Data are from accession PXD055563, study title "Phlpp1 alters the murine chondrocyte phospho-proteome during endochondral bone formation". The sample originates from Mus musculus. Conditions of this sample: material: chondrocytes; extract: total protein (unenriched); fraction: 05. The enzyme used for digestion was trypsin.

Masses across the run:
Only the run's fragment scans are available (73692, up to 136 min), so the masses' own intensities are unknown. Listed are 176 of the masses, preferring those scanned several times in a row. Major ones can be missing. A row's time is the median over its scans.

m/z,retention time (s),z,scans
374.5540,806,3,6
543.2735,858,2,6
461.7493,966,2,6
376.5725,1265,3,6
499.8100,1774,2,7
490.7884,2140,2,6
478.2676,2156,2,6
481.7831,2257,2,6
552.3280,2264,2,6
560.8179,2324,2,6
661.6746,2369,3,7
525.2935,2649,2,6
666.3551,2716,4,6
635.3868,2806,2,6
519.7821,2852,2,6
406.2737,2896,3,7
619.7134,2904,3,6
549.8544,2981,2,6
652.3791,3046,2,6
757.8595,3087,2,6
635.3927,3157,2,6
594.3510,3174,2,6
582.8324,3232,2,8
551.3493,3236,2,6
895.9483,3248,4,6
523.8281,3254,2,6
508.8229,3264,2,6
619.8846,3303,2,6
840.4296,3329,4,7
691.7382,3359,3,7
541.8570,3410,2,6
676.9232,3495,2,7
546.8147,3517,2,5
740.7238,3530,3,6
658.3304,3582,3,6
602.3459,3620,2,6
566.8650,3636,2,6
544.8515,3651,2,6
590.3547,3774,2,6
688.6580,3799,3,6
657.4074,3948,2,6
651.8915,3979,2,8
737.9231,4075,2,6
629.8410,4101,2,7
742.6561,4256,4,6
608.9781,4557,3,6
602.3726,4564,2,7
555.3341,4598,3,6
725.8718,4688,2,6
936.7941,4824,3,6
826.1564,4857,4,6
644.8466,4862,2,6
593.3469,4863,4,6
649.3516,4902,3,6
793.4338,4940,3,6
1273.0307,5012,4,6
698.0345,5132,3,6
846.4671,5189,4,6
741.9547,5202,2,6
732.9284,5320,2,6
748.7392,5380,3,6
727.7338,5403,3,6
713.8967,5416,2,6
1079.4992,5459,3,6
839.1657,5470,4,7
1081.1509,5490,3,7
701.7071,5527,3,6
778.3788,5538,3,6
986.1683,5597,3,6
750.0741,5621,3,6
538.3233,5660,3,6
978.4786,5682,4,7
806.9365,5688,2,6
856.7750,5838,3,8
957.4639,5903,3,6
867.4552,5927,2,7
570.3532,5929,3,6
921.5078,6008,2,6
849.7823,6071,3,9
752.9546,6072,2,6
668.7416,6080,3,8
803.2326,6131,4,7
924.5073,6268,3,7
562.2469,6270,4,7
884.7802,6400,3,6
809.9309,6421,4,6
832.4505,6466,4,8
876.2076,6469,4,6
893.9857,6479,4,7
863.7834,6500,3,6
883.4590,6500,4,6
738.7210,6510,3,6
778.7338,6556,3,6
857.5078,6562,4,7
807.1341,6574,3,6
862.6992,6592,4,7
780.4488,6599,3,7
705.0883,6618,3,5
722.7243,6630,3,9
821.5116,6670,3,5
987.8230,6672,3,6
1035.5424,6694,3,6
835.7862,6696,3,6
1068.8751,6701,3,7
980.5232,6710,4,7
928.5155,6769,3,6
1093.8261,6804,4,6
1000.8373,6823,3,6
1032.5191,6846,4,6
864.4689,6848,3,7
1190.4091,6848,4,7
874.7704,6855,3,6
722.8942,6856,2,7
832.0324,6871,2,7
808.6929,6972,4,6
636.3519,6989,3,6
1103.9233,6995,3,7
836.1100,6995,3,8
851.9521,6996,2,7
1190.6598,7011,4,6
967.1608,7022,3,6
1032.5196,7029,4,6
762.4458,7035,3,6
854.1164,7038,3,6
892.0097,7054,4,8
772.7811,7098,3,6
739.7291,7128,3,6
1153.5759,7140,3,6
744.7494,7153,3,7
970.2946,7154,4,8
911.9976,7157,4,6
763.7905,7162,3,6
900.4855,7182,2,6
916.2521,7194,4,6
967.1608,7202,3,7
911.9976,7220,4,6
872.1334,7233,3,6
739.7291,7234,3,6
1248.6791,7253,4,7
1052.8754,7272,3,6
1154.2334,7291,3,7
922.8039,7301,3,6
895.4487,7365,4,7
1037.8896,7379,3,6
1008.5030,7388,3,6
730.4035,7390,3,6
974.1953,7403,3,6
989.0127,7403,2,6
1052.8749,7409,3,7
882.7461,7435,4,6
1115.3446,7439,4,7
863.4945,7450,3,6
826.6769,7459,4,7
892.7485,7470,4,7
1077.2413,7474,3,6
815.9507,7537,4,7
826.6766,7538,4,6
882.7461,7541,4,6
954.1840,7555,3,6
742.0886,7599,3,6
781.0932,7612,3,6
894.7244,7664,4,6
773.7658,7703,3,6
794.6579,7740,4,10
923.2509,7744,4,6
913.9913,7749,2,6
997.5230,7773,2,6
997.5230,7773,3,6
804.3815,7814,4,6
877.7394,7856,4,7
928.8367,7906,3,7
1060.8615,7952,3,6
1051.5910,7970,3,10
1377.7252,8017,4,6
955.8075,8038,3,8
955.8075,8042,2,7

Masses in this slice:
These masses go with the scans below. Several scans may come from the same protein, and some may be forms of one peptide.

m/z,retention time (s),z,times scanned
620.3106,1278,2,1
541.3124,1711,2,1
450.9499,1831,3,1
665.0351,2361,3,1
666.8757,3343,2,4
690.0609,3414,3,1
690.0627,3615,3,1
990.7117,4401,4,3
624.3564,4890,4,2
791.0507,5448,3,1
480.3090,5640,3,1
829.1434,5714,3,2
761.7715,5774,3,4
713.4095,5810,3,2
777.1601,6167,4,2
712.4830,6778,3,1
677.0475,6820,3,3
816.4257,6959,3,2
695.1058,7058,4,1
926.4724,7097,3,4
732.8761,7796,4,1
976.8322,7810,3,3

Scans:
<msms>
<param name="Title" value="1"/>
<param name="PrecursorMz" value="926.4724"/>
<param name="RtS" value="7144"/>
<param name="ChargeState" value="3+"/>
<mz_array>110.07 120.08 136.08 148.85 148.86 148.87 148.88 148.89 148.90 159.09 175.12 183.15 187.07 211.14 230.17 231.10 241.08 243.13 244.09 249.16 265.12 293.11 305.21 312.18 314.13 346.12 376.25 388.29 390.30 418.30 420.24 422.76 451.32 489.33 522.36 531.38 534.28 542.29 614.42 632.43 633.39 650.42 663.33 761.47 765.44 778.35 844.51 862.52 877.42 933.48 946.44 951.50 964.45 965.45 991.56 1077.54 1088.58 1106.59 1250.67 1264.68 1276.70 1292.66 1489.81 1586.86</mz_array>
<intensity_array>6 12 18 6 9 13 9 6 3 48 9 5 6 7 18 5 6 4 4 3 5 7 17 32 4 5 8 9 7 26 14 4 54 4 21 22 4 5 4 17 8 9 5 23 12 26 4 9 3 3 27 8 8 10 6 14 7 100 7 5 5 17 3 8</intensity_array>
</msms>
Proposed peptide: [TMTpro]-LLTETEDWLYEEGEDQAK[TMTpro]
ID confidence: 0.99
Marked peaks: Imm-Y 136.08 | Imm-W 159.09 | int. EG 187.07 | int. TE 231.10 | int. DQ 244.09 | int. YE-CO 265.12 | int. YE 293.11 | tag ion 305.21 | int. TED 346.12 | a1+ 390.30 | b1+ 418.30 | y1+ 451.32 | y2+ 522.36 | b2+ 531.38 | b3-H2O+ 614.42 | b3+ 632.43 | y3-NH3+ 633.39 | y3+ 650.42 | b4+ 761.47 | y4+ 765.44 | b5-H2O+ 844.51 | b5+ 862.52 | y6+ 951.50 | b6+ 991.56 | b7-H2O+ 1088.58 | b7+ 1106.59 | a8+ 1264.68 | b8+ 1292.66

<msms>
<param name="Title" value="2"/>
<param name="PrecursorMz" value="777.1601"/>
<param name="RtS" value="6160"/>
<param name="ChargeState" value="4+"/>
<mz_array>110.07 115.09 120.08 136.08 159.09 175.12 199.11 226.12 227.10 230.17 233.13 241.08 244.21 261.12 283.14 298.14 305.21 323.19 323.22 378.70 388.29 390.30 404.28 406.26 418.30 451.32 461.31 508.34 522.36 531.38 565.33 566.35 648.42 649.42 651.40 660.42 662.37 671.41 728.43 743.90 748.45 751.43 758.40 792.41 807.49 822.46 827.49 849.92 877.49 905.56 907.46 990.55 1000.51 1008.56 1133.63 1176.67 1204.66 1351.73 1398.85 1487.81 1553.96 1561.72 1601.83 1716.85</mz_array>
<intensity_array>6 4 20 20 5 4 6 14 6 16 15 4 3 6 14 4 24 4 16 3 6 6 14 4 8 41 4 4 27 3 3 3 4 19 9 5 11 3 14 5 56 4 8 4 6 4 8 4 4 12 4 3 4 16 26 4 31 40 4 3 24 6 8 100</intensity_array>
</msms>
Proposed peptide: [TMTpro]-RGPFELEAFYSDPQGVPYPEAK[TMTpro]
ID confidence: 0.99
Marked peaks: Imm-F 120.08 | Imm-Y 136.08 | int. PE-CO 199.11 | int. PQ 226.12 | int. PE 227.10 | int. PY-CO 233.13 | int. PY 261.12 | int. PQG 283.14 | int. PEA 298.14 | tag ion 305.21 | y1+ 451.32 | b1+ 461.31 | y2+ 522.36 | y3+ 651.40 | y4+ 748.45 | b11-H2O++ 792.41 | b12-H2O++ 849.92 | b13++ 907.46 | y6-H2O+ 990.55 | y6+ 1008.56 | b7+ 1133.63 | a8+ 1176.67 | b8+ 1204.66 | b9+ 1351.73 | b11+ 1601.83 | b12+ 1716.85

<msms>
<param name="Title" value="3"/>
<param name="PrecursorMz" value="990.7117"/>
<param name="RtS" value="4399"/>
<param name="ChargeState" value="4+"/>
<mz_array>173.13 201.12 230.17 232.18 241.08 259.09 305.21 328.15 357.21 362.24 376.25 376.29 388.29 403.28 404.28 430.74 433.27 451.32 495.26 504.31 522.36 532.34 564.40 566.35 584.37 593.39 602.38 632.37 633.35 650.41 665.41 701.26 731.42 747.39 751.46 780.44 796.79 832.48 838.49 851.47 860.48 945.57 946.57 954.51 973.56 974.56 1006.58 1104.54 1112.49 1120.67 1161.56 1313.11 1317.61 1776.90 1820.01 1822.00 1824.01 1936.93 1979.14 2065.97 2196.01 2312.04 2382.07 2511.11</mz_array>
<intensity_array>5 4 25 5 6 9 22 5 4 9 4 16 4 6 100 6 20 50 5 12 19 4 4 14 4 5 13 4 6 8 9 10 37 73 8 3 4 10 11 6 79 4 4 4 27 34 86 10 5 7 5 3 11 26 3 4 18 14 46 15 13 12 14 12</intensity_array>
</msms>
Proposed peptide: [TMTpro]-VPTEEEDGSSLEADMEC[Carbamidomethyl]PNQRPTESSDVDK[TMTpro]
ID confidence: 0.99
Marked peaks: int. SL-CO 173.13 | int. SL 201.12 | int. EE-H2O 241.08 | int. EE 259.09 | tag ion 305.21 | int. PTE 328.15 | a1+ 376.29 | b1+ 404.28 | y1+ 451.32 | y2+ 566.35 | b3-H2O+ 584.37 | b3+ 602.38 | y3+ 665.41 | int. PTEEED 701.26 | b4+ 731.42 | y4+ 780.44 | y6+ 954.51 | b7+ 1104.54 | b8+ 1161.56 | y20++ 1313.11 | b10-H2O+ 1317.61 | y13+ 1776.90 | y14+ 1936.93 | y15+ 2065.97 | y17+ 2312.04

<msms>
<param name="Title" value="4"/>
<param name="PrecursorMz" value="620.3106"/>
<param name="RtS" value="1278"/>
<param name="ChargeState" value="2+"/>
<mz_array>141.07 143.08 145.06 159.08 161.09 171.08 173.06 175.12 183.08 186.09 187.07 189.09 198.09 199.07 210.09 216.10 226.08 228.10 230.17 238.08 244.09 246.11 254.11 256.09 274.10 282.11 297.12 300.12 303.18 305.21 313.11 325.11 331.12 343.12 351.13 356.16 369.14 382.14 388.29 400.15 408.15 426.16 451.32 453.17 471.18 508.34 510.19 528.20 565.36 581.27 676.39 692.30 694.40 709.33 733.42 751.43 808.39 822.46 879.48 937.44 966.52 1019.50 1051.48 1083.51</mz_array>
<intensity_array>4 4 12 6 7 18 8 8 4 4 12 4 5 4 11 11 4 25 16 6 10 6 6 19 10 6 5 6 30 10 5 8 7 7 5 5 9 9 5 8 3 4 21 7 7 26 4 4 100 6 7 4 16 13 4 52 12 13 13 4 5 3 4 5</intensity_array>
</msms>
Proposed peptide: DGTSGAGEGGK[TMTpro]
ID confidence: 0.99
Marked peaks: int. GT-H2O 141.07 | a2+ 145.06 | int. GT 159.08 | int. TS-CO 161.09 | int. TS-H2O 171.08 | b2+ 173.06 | int. GAG 186.09 | int. GE 187.07 | int. TS 189.09 | int. SGA-H2O 198.09 | int. SGA 216.10 | int. GEG-H2O 226.08 | int. GEG 244.09 | a3+ 246.11 | b3-H2O+ 256.09 | b3+ 274.10 | tag ion 305.21 | b4-H2O+ 343.12 | b5-H2O+ 400.15 | y1+ 451.32 | b6-H2O+ 471.18 | y2+ 508.34 | b7-H2O+ 528.20 | y3+ 565.36 | y4-H2O+ 676.39 | y4+ 694.40 | y5-H2O+ 733.42 | y5+ 751.43 | y6+ 822.46 | y7+ 879.48 | y8+ 966.52

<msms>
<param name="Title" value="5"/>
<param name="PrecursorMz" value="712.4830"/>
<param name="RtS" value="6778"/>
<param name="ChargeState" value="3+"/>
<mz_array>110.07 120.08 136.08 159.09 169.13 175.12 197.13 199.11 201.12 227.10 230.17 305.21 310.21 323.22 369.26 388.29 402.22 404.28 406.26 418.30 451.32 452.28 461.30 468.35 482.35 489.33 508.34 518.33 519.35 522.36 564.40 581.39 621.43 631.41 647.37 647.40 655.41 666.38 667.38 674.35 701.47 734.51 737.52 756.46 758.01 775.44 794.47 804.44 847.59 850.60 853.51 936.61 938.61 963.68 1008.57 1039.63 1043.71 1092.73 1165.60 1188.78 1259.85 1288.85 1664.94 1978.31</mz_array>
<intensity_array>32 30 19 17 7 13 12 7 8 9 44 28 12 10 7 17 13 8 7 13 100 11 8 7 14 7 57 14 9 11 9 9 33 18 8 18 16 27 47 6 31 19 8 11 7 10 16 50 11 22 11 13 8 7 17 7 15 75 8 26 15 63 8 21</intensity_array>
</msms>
Proposed peptide: [TMTpro]-K[TMTpro]LLEPVLLLGK[TMTpro]
ID confidence: 0.99
Marked peaks: tag ion 305.21 | int. PVL 310.21 | b1++ 369.26 | y1+ 451.32 | b3++ 482.35 | y2+ 508.34 | y7++ 522.36 | y3+ 621.43 | b7++ 701.47 | y4+ 734.51 | b1+ 737.52 | b8++ 758.01 | y5+ 847.59 | b2+ 850.60 | b3+ 963.68 | y7+ 1043.71 | b4+ 1092.73 | b6+ 1288.85

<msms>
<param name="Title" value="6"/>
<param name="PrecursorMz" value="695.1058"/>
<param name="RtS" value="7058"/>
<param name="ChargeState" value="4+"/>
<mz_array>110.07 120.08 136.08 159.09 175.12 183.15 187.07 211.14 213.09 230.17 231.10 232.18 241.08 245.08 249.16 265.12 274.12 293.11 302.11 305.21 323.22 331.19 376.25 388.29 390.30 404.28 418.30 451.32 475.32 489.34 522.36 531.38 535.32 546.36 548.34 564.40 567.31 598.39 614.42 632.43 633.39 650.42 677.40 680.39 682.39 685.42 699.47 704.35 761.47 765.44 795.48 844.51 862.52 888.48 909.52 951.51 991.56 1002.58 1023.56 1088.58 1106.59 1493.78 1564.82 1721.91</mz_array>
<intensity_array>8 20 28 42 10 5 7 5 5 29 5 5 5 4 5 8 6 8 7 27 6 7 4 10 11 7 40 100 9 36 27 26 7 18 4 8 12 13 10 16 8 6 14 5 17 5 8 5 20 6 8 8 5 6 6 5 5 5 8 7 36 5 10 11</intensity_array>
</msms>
The same neutral mass as scan 1, at another charge. Shared peaks include that scan's b5+, b6+, b7+, y1+, y2+, y3+, y4+ and y6+.
Proposed peptide: [TMTpro]-LLTETEDWLYEEGEDQAK[TMTpro]
ID confidence: 0.99
Marked peaks: Imm-Y 136.08 | Imm-W 159.09 | int. EG 187.07 | int. TE-H2O 213.09 | int. TE 231.10 | int. ED 245.08 | int. YE-CO 265.12 | int. DW-CO 274.12 | int. YE 293.11 | int. DW 302.11 | tag ion 305.21 | a1+ 390.30 | b1+ 418.30 | y1+ 451.32 | y2+ 522.36 | b2+ 531.38 | b3-H2O+ 614.42 | b3+ 632.43 | y3-NH3+ 633.39 | y3+ 650.42 | b4+ 761.47 | y4+ 765.44 | b5-H2O+ 844.51 | b5+ 862.52 | y6+ 951.51 | b6+ 991.56 | b7-H2O+ 1088.58 | b7+ 1106.59

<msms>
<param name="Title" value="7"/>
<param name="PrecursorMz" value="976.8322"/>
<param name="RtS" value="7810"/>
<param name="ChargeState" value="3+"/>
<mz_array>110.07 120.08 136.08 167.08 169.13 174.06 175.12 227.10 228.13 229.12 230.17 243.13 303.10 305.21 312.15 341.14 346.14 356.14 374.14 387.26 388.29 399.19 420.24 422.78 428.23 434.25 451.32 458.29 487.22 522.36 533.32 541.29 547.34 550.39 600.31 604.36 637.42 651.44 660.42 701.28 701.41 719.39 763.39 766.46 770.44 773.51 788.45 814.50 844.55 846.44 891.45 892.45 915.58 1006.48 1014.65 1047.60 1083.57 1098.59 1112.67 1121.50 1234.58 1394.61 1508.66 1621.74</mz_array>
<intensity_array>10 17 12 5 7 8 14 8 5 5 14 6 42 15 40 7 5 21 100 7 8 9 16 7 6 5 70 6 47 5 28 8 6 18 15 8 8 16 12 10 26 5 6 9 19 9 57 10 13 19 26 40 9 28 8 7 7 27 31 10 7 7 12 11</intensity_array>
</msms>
Proposed peptide: [TMTpro]-QQDSQPEEVMDVLEMVESVK[TMTpro]
ID confidence: 0.90
Marked peaks: tag ion 305.21 | y1+ 451.32 | y2+ 550.39 | y3+ 637.42 | b4+ 763.39 | y4+ 766.46 | b5+ 891.45

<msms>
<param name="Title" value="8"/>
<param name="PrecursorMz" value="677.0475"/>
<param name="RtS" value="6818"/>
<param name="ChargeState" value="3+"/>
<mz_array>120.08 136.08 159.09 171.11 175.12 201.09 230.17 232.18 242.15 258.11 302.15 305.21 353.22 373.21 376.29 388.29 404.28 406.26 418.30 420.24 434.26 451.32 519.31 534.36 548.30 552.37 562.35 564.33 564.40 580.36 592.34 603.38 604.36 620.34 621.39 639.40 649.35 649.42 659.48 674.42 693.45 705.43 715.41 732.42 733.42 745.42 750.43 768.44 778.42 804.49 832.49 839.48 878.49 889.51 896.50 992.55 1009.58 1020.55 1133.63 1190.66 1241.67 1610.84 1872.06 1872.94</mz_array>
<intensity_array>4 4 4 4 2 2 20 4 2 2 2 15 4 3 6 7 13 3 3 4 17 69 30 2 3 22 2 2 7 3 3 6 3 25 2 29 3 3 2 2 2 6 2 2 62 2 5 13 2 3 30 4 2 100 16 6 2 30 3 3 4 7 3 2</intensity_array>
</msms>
Proposed peptide: [TMTpro]-EWLVGMLGAESTK[TMTpro]
ID confidence: 0.99
Marked peaks: Imm-W 159.09 | int. LG 171.11 | int. AE 201.09 | int. LGA 242.15 | int. GAE 258.11 | int. GML 302.15 | tag ion 305.21 | a1+ 406.26 | y5++ 420.24 | b1+ 434.26 | y1+ 451.32 | y2-H2O+ 534.36 | y2+ 552.37 | a2+ 592.34 | b2+ 620.34 | y3-H2O+ 621.39 | y3+ 639.40 | a3+ 705.43 | b3-H2O+ 715.41 | b3+ 733.42 | y4-H2O+ 750.43 | y4+ 768.44 | a4+ 804.49 | b4+ 832.49 | y5+ 839.48 | y6-H2O+ 878.49 | b5+ 889.51 | y6+ 896.50 | y7-NH3+ 992.55 | y7+ 1009.58 | b6+ 1020.55 | b7+ 1133.63 | b8+ 1190.66

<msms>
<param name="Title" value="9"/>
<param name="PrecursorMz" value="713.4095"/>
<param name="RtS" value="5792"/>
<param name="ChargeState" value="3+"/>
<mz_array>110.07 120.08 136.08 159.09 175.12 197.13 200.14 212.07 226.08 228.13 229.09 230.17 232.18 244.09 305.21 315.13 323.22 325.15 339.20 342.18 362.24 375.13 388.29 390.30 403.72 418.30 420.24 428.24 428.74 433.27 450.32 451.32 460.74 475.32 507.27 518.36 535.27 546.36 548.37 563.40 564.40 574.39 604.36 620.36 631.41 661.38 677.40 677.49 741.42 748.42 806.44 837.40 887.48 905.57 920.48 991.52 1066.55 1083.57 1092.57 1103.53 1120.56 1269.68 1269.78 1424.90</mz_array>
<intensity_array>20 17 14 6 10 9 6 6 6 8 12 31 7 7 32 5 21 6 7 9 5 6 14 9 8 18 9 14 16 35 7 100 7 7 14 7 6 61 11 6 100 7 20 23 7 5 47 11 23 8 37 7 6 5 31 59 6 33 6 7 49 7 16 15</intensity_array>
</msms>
Proposed peptide: [TMTpro]-QIMENAEINNIIK[TMTpro]
ID confidence: 0.99
Marked peaks: int. IN-CO 200.14 | int. EN-H2O 226.08 | int. IN 228.13 | int. NN 229.09 | int. EN 244.09 | tag ion 305.21 | int. ENA 315.13 | int. INN 342.18 | int. MEN 375.13 | b1+ 433.27 | y1+ 451.32 | a2+ 518.36 | b2+ 546.36 | y2+ 564.40 | b3+ 677.40 | y3+ 677.49 | b4+ 806.44 | y5+ 905.57 | b5+ 920.48 | b6+ 991.52 | a7+ 1092.57 | b7-NH3+ 1103.53 | b7+ 1120.56

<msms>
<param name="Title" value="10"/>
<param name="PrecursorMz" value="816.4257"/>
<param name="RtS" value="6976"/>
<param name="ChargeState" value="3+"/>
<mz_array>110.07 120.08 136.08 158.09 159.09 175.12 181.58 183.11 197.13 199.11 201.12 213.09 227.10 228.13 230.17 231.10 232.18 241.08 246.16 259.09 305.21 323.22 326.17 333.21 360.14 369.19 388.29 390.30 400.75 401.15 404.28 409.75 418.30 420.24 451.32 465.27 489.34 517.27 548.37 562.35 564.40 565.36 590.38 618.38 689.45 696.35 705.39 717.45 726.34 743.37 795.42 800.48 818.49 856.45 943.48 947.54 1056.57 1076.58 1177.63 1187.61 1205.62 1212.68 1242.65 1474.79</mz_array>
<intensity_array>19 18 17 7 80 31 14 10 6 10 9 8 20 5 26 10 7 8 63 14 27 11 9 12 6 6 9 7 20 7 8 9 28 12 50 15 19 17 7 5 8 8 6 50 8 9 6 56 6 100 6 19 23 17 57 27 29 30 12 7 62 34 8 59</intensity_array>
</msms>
Proposed peptide: [TMTpro]-LAEVTEEEWLSIPEVGDAR
ID confidence: 0.99
Marked peaks: y1-NH3+ 158.09 | Imm-W 159.09 | y1+ 175.12 | int. VT-H2O 183.11 | int. PE-CO 199.11 | int. VT 201.12 | int. TE-H2O 213.09 | int. PE 227.10 | int. TE 231.10 | int. EE-H2O 241.08 | y2+ 246.16 | int. EE 259.09 | tag ion 305.21 | int. PEV 326.17 | int. TEE 360.14 | a1+ 390.30 | b1+ 418.30 | b2+ 489.34 | y5+ 517.27 | a3+ 590.38 | b3+ 618.38 | a4+ 689.45 | b4+ 717.45 | y7-NH3+ 726.34 | y7+ 743.37 | b5-H2O+ 800.48 | b5+ 818.49 | y8+ 856.45 | y9+ 943.48 | b6+ 947.54 | y10+ 1056.57 | b7+ 1076.58 | a8+ 1177.63 | b8-H2O+ 1187.61 | b8+ 1205.62 | y11+ 1242.65

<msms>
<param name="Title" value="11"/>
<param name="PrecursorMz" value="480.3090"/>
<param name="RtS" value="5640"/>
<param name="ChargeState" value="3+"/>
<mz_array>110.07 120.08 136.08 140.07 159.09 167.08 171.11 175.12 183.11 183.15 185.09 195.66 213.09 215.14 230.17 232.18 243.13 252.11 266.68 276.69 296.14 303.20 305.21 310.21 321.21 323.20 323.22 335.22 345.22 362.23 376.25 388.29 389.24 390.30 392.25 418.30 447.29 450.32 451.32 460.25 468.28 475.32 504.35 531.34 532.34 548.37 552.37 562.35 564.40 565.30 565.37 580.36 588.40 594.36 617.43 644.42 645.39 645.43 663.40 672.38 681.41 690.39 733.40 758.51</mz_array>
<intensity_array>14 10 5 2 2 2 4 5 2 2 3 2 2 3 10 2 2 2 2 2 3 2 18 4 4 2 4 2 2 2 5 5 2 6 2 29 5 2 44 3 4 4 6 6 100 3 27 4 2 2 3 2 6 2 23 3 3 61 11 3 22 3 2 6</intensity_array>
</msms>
Proposed peptide: [TMTpro]-LNLLETK[TMTpro]
ID confidence: 0.99
Marked peaks: int. LE-CO 215.14 | int. LE 243.13 | y2++ 276.69 | tag ion 305.21 | y4-NH3++ 389.24 | a1+ 390.30 | b1+ 418.30 | y1+ 451.32 | a2+ 504.35 | b2+ 532.34 | y2+ 552.37 | a3+ 617.43 | b3+ 645.43 | y3-H2O+ 663.40 | y3+ 681.41 | b4+ 758.51

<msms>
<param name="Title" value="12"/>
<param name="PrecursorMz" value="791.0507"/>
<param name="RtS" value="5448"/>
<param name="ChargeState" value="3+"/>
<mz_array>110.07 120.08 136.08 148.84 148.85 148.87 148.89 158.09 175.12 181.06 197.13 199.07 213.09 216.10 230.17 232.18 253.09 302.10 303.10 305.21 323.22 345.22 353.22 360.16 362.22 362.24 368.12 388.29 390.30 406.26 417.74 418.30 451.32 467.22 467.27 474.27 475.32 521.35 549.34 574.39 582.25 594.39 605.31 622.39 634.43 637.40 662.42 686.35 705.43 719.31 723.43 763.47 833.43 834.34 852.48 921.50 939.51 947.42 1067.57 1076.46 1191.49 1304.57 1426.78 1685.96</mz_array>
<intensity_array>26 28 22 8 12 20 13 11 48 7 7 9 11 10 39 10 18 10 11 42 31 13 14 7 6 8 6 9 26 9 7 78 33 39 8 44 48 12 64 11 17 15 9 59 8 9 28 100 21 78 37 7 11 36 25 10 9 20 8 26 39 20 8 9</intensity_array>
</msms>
Proposed peptide: [TMTpro]-LGFTESQIDEIDHDYER
ID confidence: 0.99
Marked peaks: Imm-H 110.07 | Imm-F 120.08 | Imm-Y 136.08 | y1-NH3+ 158.09 | y1+ 175.12 | int. SQ 216.10 | int. DH 253.09 | tag ion 305.21 | y5++ 360.16 | int. DHD 368.12 | a1+ 390.30 | b1+ 418.30 | y3+ 467.22 | b2+ 475.32 | y4+ 582.25 | a3+ 594.39 | b3+ 622.39 | b4-H2O+ 705.43 | y5+ 719.31 | b4+ 723.43 | y6+ 834.34 | b5+ 852.48 | b6-H2O+ 921.50 | b6+ 939.51 | y7+ 947.42 | b7+ 1067.57 | y8+ 1076.46 | y9+ 1191.49 | y10+ 1304.57

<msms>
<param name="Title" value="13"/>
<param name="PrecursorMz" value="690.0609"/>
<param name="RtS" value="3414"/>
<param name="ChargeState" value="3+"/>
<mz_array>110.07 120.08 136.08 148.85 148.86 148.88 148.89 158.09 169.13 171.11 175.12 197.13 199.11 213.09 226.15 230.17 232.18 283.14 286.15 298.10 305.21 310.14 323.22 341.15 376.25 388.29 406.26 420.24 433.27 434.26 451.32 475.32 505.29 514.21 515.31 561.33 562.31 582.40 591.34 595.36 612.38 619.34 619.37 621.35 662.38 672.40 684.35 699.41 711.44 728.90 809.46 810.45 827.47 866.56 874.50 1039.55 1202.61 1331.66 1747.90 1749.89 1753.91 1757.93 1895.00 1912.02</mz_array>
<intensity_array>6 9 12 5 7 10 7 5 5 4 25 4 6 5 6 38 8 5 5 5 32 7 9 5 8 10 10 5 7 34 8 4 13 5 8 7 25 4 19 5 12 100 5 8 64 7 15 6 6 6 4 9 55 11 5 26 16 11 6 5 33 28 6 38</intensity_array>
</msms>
Proposed peptide: [TMTpro]-K[TMTpro]EYPDQSPVLQR
ID confidence: 0.99
Marked peaks: Imm-Y 136.08 | y1-NH3+ 158.09 | y1+ 175.12 | y2-NH3+ 286.15 | tag ion 305.21 | int. PDQ 341.15 | b3++ 515.31 | y5-NH3+ 595.36 | y5+ 612.38 | b5++ 621.35 | y6+ 699.41 | b7++ 728.90 | y7-H2O+ 809.46 | y7-NH3+ 810.45 | y7+ 827.47 | b2+ 866.56 | b10-H2O++ 874.50 | y9+ 1039.55 | y10+ 1202.61 | y11+ 1331.66

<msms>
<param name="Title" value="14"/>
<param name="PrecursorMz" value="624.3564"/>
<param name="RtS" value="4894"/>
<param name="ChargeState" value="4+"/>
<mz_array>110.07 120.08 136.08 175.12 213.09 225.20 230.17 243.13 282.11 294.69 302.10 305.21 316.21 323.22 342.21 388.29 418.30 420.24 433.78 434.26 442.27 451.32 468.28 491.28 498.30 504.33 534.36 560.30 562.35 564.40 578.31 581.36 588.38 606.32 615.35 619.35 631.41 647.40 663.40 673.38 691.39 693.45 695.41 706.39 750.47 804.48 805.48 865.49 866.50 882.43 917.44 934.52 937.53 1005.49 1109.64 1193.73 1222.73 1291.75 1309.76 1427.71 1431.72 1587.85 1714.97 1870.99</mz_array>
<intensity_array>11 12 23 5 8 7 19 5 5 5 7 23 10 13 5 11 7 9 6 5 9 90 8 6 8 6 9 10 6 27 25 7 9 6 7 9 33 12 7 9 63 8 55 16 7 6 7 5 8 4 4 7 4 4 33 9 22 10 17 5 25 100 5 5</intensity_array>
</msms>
Proposed peptide: [TMTpro]-EK[TMTpro]ENLSYDLVPM[Oxidation]K[TMTpro]
ID confidence: 0.99
Marked peaks: Imm-Y 136.08 | tag ion 305.21 | b2++ 433.78 | b1+ 434.26 | y1+ 451.32 | b3++ 498.30 | y2-CH4SO+ 534.36 | y3-CH4SO+ 631.41 | y3+ 695.41 | b4+ 1109.64 | b5+ 1222.73 | b6-H2O+ 1291.75 | b6+ 1309.76 | b8+ 1587.85

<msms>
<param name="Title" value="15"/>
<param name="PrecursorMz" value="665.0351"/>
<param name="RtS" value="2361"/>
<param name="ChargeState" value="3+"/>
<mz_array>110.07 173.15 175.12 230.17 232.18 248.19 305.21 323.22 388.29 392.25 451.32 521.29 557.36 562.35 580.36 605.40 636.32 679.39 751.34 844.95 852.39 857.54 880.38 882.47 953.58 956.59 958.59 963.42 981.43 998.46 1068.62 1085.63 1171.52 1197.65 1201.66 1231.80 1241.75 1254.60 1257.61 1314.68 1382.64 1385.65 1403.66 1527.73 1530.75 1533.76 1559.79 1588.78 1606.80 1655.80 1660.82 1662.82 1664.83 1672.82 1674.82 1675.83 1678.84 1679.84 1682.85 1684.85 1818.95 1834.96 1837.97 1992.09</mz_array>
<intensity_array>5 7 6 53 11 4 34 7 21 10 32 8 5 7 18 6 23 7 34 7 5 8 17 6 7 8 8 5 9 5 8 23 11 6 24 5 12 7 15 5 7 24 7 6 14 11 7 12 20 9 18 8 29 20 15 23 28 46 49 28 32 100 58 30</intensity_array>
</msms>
Proposed peptide: [TMTpro]-SEDDETK[TMTpro]EK[TMTpro]
ID confidence: 0.99
Marked peaks: tag ion 305.21 | b1+ 392.25 | y1+ 451.32 | b2+ 521.29 | y4++ 557.36 | y2-H2O+ 562.35 | y2+ 580.36 | b3+ 636.32 | y6++ 679.39 | b4+ 751.34 | a5+ 852.39 | b5+ 880.38 | b6-H2O+ 963.42 | b6+ 981.43

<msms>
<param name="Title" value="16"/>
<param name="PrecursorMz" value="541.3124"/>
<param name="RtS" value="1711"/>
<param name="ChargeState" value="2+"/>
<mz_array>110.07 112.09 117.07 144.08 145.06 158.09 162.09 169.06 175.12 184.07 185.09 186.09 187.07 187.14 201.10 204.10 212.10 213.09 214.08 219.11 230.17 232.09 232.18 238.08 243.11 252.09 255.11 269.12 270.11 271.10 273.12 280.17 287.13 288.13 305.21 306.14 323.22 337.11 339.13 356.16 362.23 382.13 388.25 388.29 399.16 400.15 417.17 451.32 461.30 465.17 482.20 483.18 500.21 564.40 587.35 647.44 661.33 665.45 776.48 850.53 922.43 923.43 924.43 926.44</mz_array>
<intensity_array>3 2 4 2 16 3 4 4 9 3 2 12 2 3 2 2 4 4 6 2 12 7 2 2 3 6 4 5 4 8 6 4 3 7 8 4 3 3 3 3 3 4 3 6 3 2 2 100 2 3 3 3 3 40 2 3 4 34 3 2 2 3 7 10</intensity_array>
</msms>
Proposed peptide: SGSGQTIK[TMTpro]
ID confidence: 0.98
Marked peaks: a2+ 117.07 | b2+ 145.06 | int. GQ-CO 158.09 | int. GQ 186.09 | a3+ 204.10 | b3-H2O+ 214.08 | b3+ 232.09 | int. SGQ-H2O 255.11 | int. GQT-H2O 269.12 | b4-H2O+ 271.10 | int. SGQ 273.12 | int. GQT 287.13 | tag ion 305.21 | y4-H2O++ 388.25 | b5-H2O+ 399.16 | b5-NH3+ 400.15 | b5+ 417.17 | y1+ 451.32 | b6-H2O+ 500.21 | y2+ 564.40 | y3-H2O+ 647.44 | y3+ 665.45 | y4-NH3+ 776.48 | y5+ 850.53

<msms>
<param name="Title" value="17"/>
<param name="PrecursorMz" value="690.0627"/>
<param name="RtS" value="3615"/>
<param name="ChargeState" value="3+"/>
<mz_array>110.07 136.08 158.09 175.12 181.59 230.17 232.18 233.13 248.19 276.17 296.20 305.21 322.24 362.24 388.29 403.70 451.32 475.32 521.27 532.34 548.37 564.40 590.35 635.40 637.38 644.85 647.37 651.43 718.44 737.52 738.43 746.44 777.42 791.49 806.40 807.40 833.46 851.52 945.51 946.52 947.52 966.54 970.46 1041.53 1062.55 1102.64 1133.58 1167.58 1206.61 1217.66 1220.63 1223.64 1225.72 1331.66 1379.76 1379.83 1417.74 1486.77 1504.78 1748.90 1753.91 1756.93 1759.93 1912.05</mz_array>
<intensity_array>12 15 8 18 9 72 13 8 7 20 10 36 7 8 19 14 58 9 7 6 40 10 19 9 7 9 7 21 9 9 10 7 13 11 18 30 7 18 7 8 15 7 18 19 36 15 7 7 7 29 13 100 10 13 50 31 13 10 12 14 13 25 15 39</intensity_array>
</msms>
Proposed peptide: [TMTpro]-K[TMTpro]SYDDAESLK[TMTpro]
ID confidence: 0.99
Marked peaks: Imm-Y 136.08 | tag ion 305.21 | y1+ 451.32 | y2+ 564.40 | b6++ 644.85 | y3+ 651.43 | b1+ 737.52 | y5+ 851.52 | y6+ 966.54 | b4+ 1102.64 | b5+ 1217.66 | y9+ 1331.66 | b7+ 1417.74 | b8-H2O+ 1486.77 | b8+ 1504.78

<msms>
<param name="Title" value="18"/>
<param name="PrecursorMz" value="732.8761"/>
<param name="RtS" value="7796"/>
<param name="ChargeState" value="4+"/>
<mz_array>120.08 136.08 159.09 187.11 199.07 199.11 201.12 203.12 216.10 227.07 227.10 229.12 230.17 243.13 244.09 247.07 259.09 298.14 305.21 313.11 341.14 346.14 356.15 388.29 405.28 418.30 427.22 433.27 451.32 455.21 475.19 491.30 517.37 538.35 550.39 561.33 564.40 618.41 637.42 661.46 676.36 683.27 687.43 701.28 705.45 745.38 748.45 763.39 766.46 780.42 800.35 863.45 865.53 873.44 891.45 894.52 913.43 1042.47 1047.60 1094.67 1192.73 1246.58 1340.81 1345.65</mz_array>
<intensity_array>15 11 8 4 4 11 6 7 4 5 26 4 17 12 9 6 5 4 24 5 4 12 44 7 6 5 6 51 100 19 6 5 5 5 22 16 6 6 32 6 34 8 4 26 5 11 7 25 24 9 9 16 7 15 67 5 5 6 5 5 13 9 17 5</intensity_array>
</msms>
The same neutral mass as scan 7, in a different charge state and at about the same time. The peaks in common include that scan's b4+, b5+, y1+, y2+, y3+ and y4+.
Proposed peptide: [TMTpro]-QQDSQPEEVMDVLEMVESVK[TMTpro]
ID confidence: 0.99
Marked peaks: int. SV 187.11 | int. PE-CO 199.11 | int. EV-CO 201.12 | int. SQ 216.10 | int. PE 227.10 | int. EV 229.12 | int. LE 243.13 | int. QD 244.09 | int. MD 247.07 | int. EE 259.09 | tag ion 305.21 | int. VMD 346.14 | int. PEE 356.15 | a1+ 405.28 | b1+ 433.27 | y1+ 451.32 | int. PEEV 455.21 | int. EVMD 475.19 | y2+ 550.39 | b2+ 561.33 | y3+ 637.42 | b3+ 676.36 | int. PEEVMD 701.28 | b4-H2O+ 745.38 | y4-H2O+ 748.45 | b4+ 763.39 | y4+ 766.46 | a5+ 863.45 | y5+ 865.53 | b5-H2O+ 873.44 | b5+ 891.45 | b8+ 1246.58 | b9+ 1345.65

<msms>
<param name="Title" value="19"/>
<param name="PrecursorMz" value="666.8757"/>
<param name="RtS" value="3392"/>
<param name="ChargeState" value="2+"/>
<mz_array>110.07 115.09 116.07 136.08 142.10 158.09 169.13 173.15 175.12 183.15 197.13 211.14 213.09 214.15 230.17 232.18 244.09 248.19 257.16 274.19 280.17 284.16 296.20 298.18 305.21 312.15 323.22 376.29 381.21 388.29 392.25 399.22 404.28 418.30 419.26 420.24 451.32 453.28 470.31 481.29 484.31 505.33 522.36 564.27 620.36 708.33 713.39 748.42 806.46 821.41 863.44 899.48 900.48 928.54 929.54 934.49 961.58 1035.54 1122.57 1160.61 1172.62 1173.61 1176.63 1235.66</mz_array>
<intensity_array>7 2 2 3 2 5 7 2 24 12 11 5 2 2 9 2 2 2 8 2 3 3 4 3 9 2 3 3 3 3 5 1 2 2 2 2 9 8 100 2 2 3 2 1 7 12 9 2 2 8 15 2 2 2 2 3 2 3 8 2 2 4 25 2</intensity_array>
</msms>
Proposed peptide: [TMTpro]-SLDQDPVVR
ID confidence: 0.99
Marked peaks: y1-NH3+ 158.09 | int. PV-CO 169.13 | y1+ 175.12 | int. PV 197.13 | int. DP 213.09 | int. DQ 244.09 | y2-NH3+ 257.16 | y2+ 274.19 | int. PVV 296.20 | tag ion 305.21 | int. DPV 312.15 | b1+ 392.25 | y4-NH3+ 453.28 | y4+ 470.31 | b2+ 505.33 | b3+ 620.36 | y6+ 713.39 | b4+ 748.42 | b5+ 863.44

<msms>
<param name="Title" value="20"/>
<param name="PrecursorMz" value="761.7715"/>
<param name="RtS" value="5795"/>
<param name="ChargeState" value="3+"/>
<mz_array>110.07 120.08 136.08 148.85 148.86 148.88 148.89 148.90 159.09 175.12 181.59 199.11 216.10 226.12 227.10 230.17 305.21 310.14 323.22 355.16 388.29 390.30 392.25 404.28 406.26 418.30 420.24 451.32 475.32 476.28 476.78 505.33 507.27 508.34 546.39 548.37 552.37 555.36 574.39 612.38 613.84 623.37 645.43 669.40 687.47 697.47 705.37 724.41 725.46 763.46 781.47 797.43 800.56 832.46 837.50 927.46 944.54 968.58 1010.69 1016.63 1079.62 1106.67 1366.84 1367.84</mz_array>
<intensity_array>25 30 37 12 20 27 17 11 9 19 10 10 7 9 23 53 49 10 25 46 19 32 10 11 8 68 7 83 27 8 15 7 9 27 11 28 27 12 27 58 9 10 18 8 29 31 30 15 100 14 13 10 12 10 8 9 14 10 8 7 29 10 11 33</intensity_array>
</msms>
Proposed peptide: [TMTpro]-LHGLPEQFLYGTATK[TMTpro]
ID confidence: 0.99
Marked peaks: Imm-H 110.07 | Imm-F 120.08 | Imm-Y 136.08 | int. PE-CO 199.11 | int. PE 227.10 | tag ion 305.21 | int. PEQ 355.16 | a1+ 390.30 | b1+ 418.30 | y1+ 451.32 | b6++ 476.28 | y2+ 552.37 | b2+ 555.36 | b3+ 612.38 | b8++ 613.84 | a4+ 697.47 | b4+ 725.46 | y5-H2O+ 763.46 | y5+ 781.47 | y6+ 944.54 | b7+ 1079.62

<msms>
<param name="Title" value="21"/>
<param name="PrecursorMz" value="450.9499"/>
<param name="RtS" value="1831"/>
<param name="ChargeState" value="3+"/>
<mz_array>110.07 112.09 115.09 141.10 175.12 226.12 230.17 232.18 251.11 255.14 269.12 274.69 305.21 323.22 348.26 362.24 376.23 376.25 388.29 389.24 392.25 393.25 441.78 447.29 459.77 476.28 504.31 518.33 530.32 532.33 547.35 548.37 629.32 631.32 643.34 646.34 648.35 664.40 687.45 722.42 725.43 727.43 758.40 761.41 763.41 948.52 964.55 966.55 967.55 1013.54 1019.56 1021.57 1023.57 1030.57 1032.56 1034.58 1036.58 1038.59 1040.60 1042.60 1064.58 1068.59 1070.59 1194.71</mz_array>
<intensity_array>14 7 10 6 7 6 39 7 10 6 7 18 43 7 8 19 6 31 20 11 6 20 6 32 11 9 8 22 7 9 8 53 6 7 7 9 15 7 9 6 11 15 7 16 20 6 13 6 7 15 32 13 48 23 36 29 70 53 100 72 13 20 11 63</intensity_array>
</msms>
Proposed peptide: [TMTpro]-AAAERPK[TMTpro]
ID confidence: 0.80
Other contenders: something else, probability 0.20
Marked peaks: Imm-R-NH3 112.09 | y2++ 274.69 | tag ion 305.21 | a1+ 348.26 | b1+ 376.25 | b2+ 447.29 | b3+ 518.33 | y2+ 548.37 | y3-NH3+ 687.45

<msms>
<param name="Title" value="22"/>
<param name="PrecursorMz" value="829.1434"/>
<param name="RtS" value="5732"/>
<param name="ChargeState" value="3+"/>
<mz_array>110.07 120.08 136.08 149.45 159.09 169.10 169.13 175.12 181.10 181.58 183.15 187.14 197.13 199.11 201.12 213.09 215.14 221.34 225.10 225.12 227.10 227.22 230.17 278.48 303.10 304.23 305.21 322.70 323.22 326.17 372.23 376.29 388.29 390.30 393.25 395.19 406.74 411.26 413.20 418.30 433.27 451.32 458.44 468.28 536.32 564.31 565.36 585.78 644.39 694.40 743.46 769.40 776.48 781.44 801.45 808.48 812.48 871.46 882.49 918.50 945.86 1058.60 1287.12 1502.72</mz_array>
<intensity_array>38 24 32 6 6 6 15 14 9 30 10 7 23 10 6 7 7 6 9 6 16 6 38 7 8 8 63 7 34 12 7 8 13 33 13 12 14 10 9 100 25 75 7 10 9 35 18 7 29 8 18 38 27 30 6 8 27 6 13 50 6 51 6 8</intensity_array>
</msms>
Proposed peptide: [TMTpro]-LPEVSVEPVLTVHSENK[TMTpro]
ID confidence: 0.99
Marked peaks: Imm-H 110.07 | tag ion 305.21 | int. PEV 326.17 | a1+ 390.30 | int. PVLT 411.26 | int. PEVS 413.20 | b1+ 418.30 | y1+ 451.32 | y2+ 565.36 | b3+ 644.39 | y3+ 694.40 | b4+ 743.46 | y4+ 781.44 | b5-H2O+ 812.48 | y5+ 918.50 | b7+ 1058.60

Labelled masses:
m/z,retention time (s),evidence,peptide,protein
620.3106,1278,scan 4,DGTSGAGEGGK[TMTpro],Dnajb14
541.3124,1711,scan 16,SGSGQTIK[TMTpro],Dnajb14
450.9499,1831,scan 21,[TMTpro]-AAAERPK[TMTpro] (uncertain),"Top2b, if the peptide is right"
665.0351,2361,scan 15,[TMTpro]-SEDDETK[TMTpro]EK[TMTpro],Patl1
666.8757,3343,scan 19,[TMTpro]-SLDQDPVVR,Hsph1
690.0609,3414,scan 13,[TMTpro]-K[TMTpro]EYPDQSPVLQR,Ripk1
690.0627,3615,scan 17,[TMTpro]-K[TMTpro]SYDDAESLK[TMTpro],Top2b
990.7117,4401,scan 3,[TMTpro]-VPTEEEDGSSLEADMEC[Carbamidomethyl]PNQRPTESSDVDK[TMTpro],Hsph1
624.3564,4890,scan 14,[TMTpro]-EK[TMTpro]ENLSYDLVPM[Oxidation]K[TMTpro],Hsph1
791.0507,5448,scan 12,[TMTpro]-LGFTESQIDEIDHDYER,Ripk1
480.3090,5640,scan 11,[TMTpro]-LNLLETK[TMTpro],Patl1
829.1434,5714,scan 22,[TMTpro]-LPEVSVEPVLTVHSENK[TMTpro],Pnn
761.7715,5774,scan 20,[TMTpro]-LHGLPEQFLYGTATK[TMTpro],Top2b
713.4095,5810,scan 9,[TMTpro]-QIMENAEINNIIK[TMTpro],Top2b (or a close relative)
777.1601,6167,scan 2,[TMTpro]-RGPFELEAFYSDPQGVPYPEAK[TMTpro],Hsph1
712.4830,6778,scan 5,[TMTpro]-K[TMTpro]LLEPVLLLGK[TMTpro],Rps16
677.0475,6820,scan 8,[TMTpro]-EWLVGMLGAESTK[TMTpro],Top2b
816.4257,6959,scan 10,[TMTpro]-LAEVTEEEWLSIPEVGDAR,Prpf6
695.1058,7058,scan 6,[TMTpro]-LLTETEDWLYEEGEDQAK[TMTpro],Hsph1
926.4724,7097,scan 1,[TMTpro]-LLTETEDWLYEEGEDQAK[TMTpro],Hsph1
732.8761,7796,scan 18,[TMTpro]-QQDSQPEEVMDVLEMVESVK[TMTpro],Pnn
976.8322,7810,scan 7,[TMTpro]-QQDSQPEEVMDVLEMVESVK[TMTpro],Pnn

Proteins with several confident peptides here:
- Scans 1, 2, 3, 6, 14 and 19: 5 peptides of Heat shock protein 105 kDa (Hsph1, Q61699). These scans cover residues 83-95, 437-458, 501-530, 669-686 and 774-782 of its 858 residues.
- Scans 4 and 16: 2 peptides of DnaJ homolog subfamily B member 14 (Dnajb14, Q149L6). These scans cover residues 80-90 and 281-288 of its 379 residues.
- Scans 7, 18 and 22: 2 peptides of Pinin (Pnn, O35691). These scans cover residues 377-396 and 545-561 of its 725 residues.
- Scans 8, 9, 17 and 20: 4 peptides of DNA topoisomerase 2-beta (Top2b, Q64511). These scans cover residues 509-521, 529-538, 686-700 and 1044-1056 of its 1612 residues. 1 of the peptides could also come from a close relative. Scan 21 may belong here too.
- Scans 11 and 15: 2 peptides of Protein PAT1 homolog 1 (Patl1, Q3TC46). These scans cover residues 505-513 and 756-762 of its 770 residues.
- Scans 12 and 13: 2 peptides of Receptor-interacting serine/threonine-protein kinase 1 (Ripk1, Q60855). These scans cover residues 307-318 and 590-606 of its 656 residues.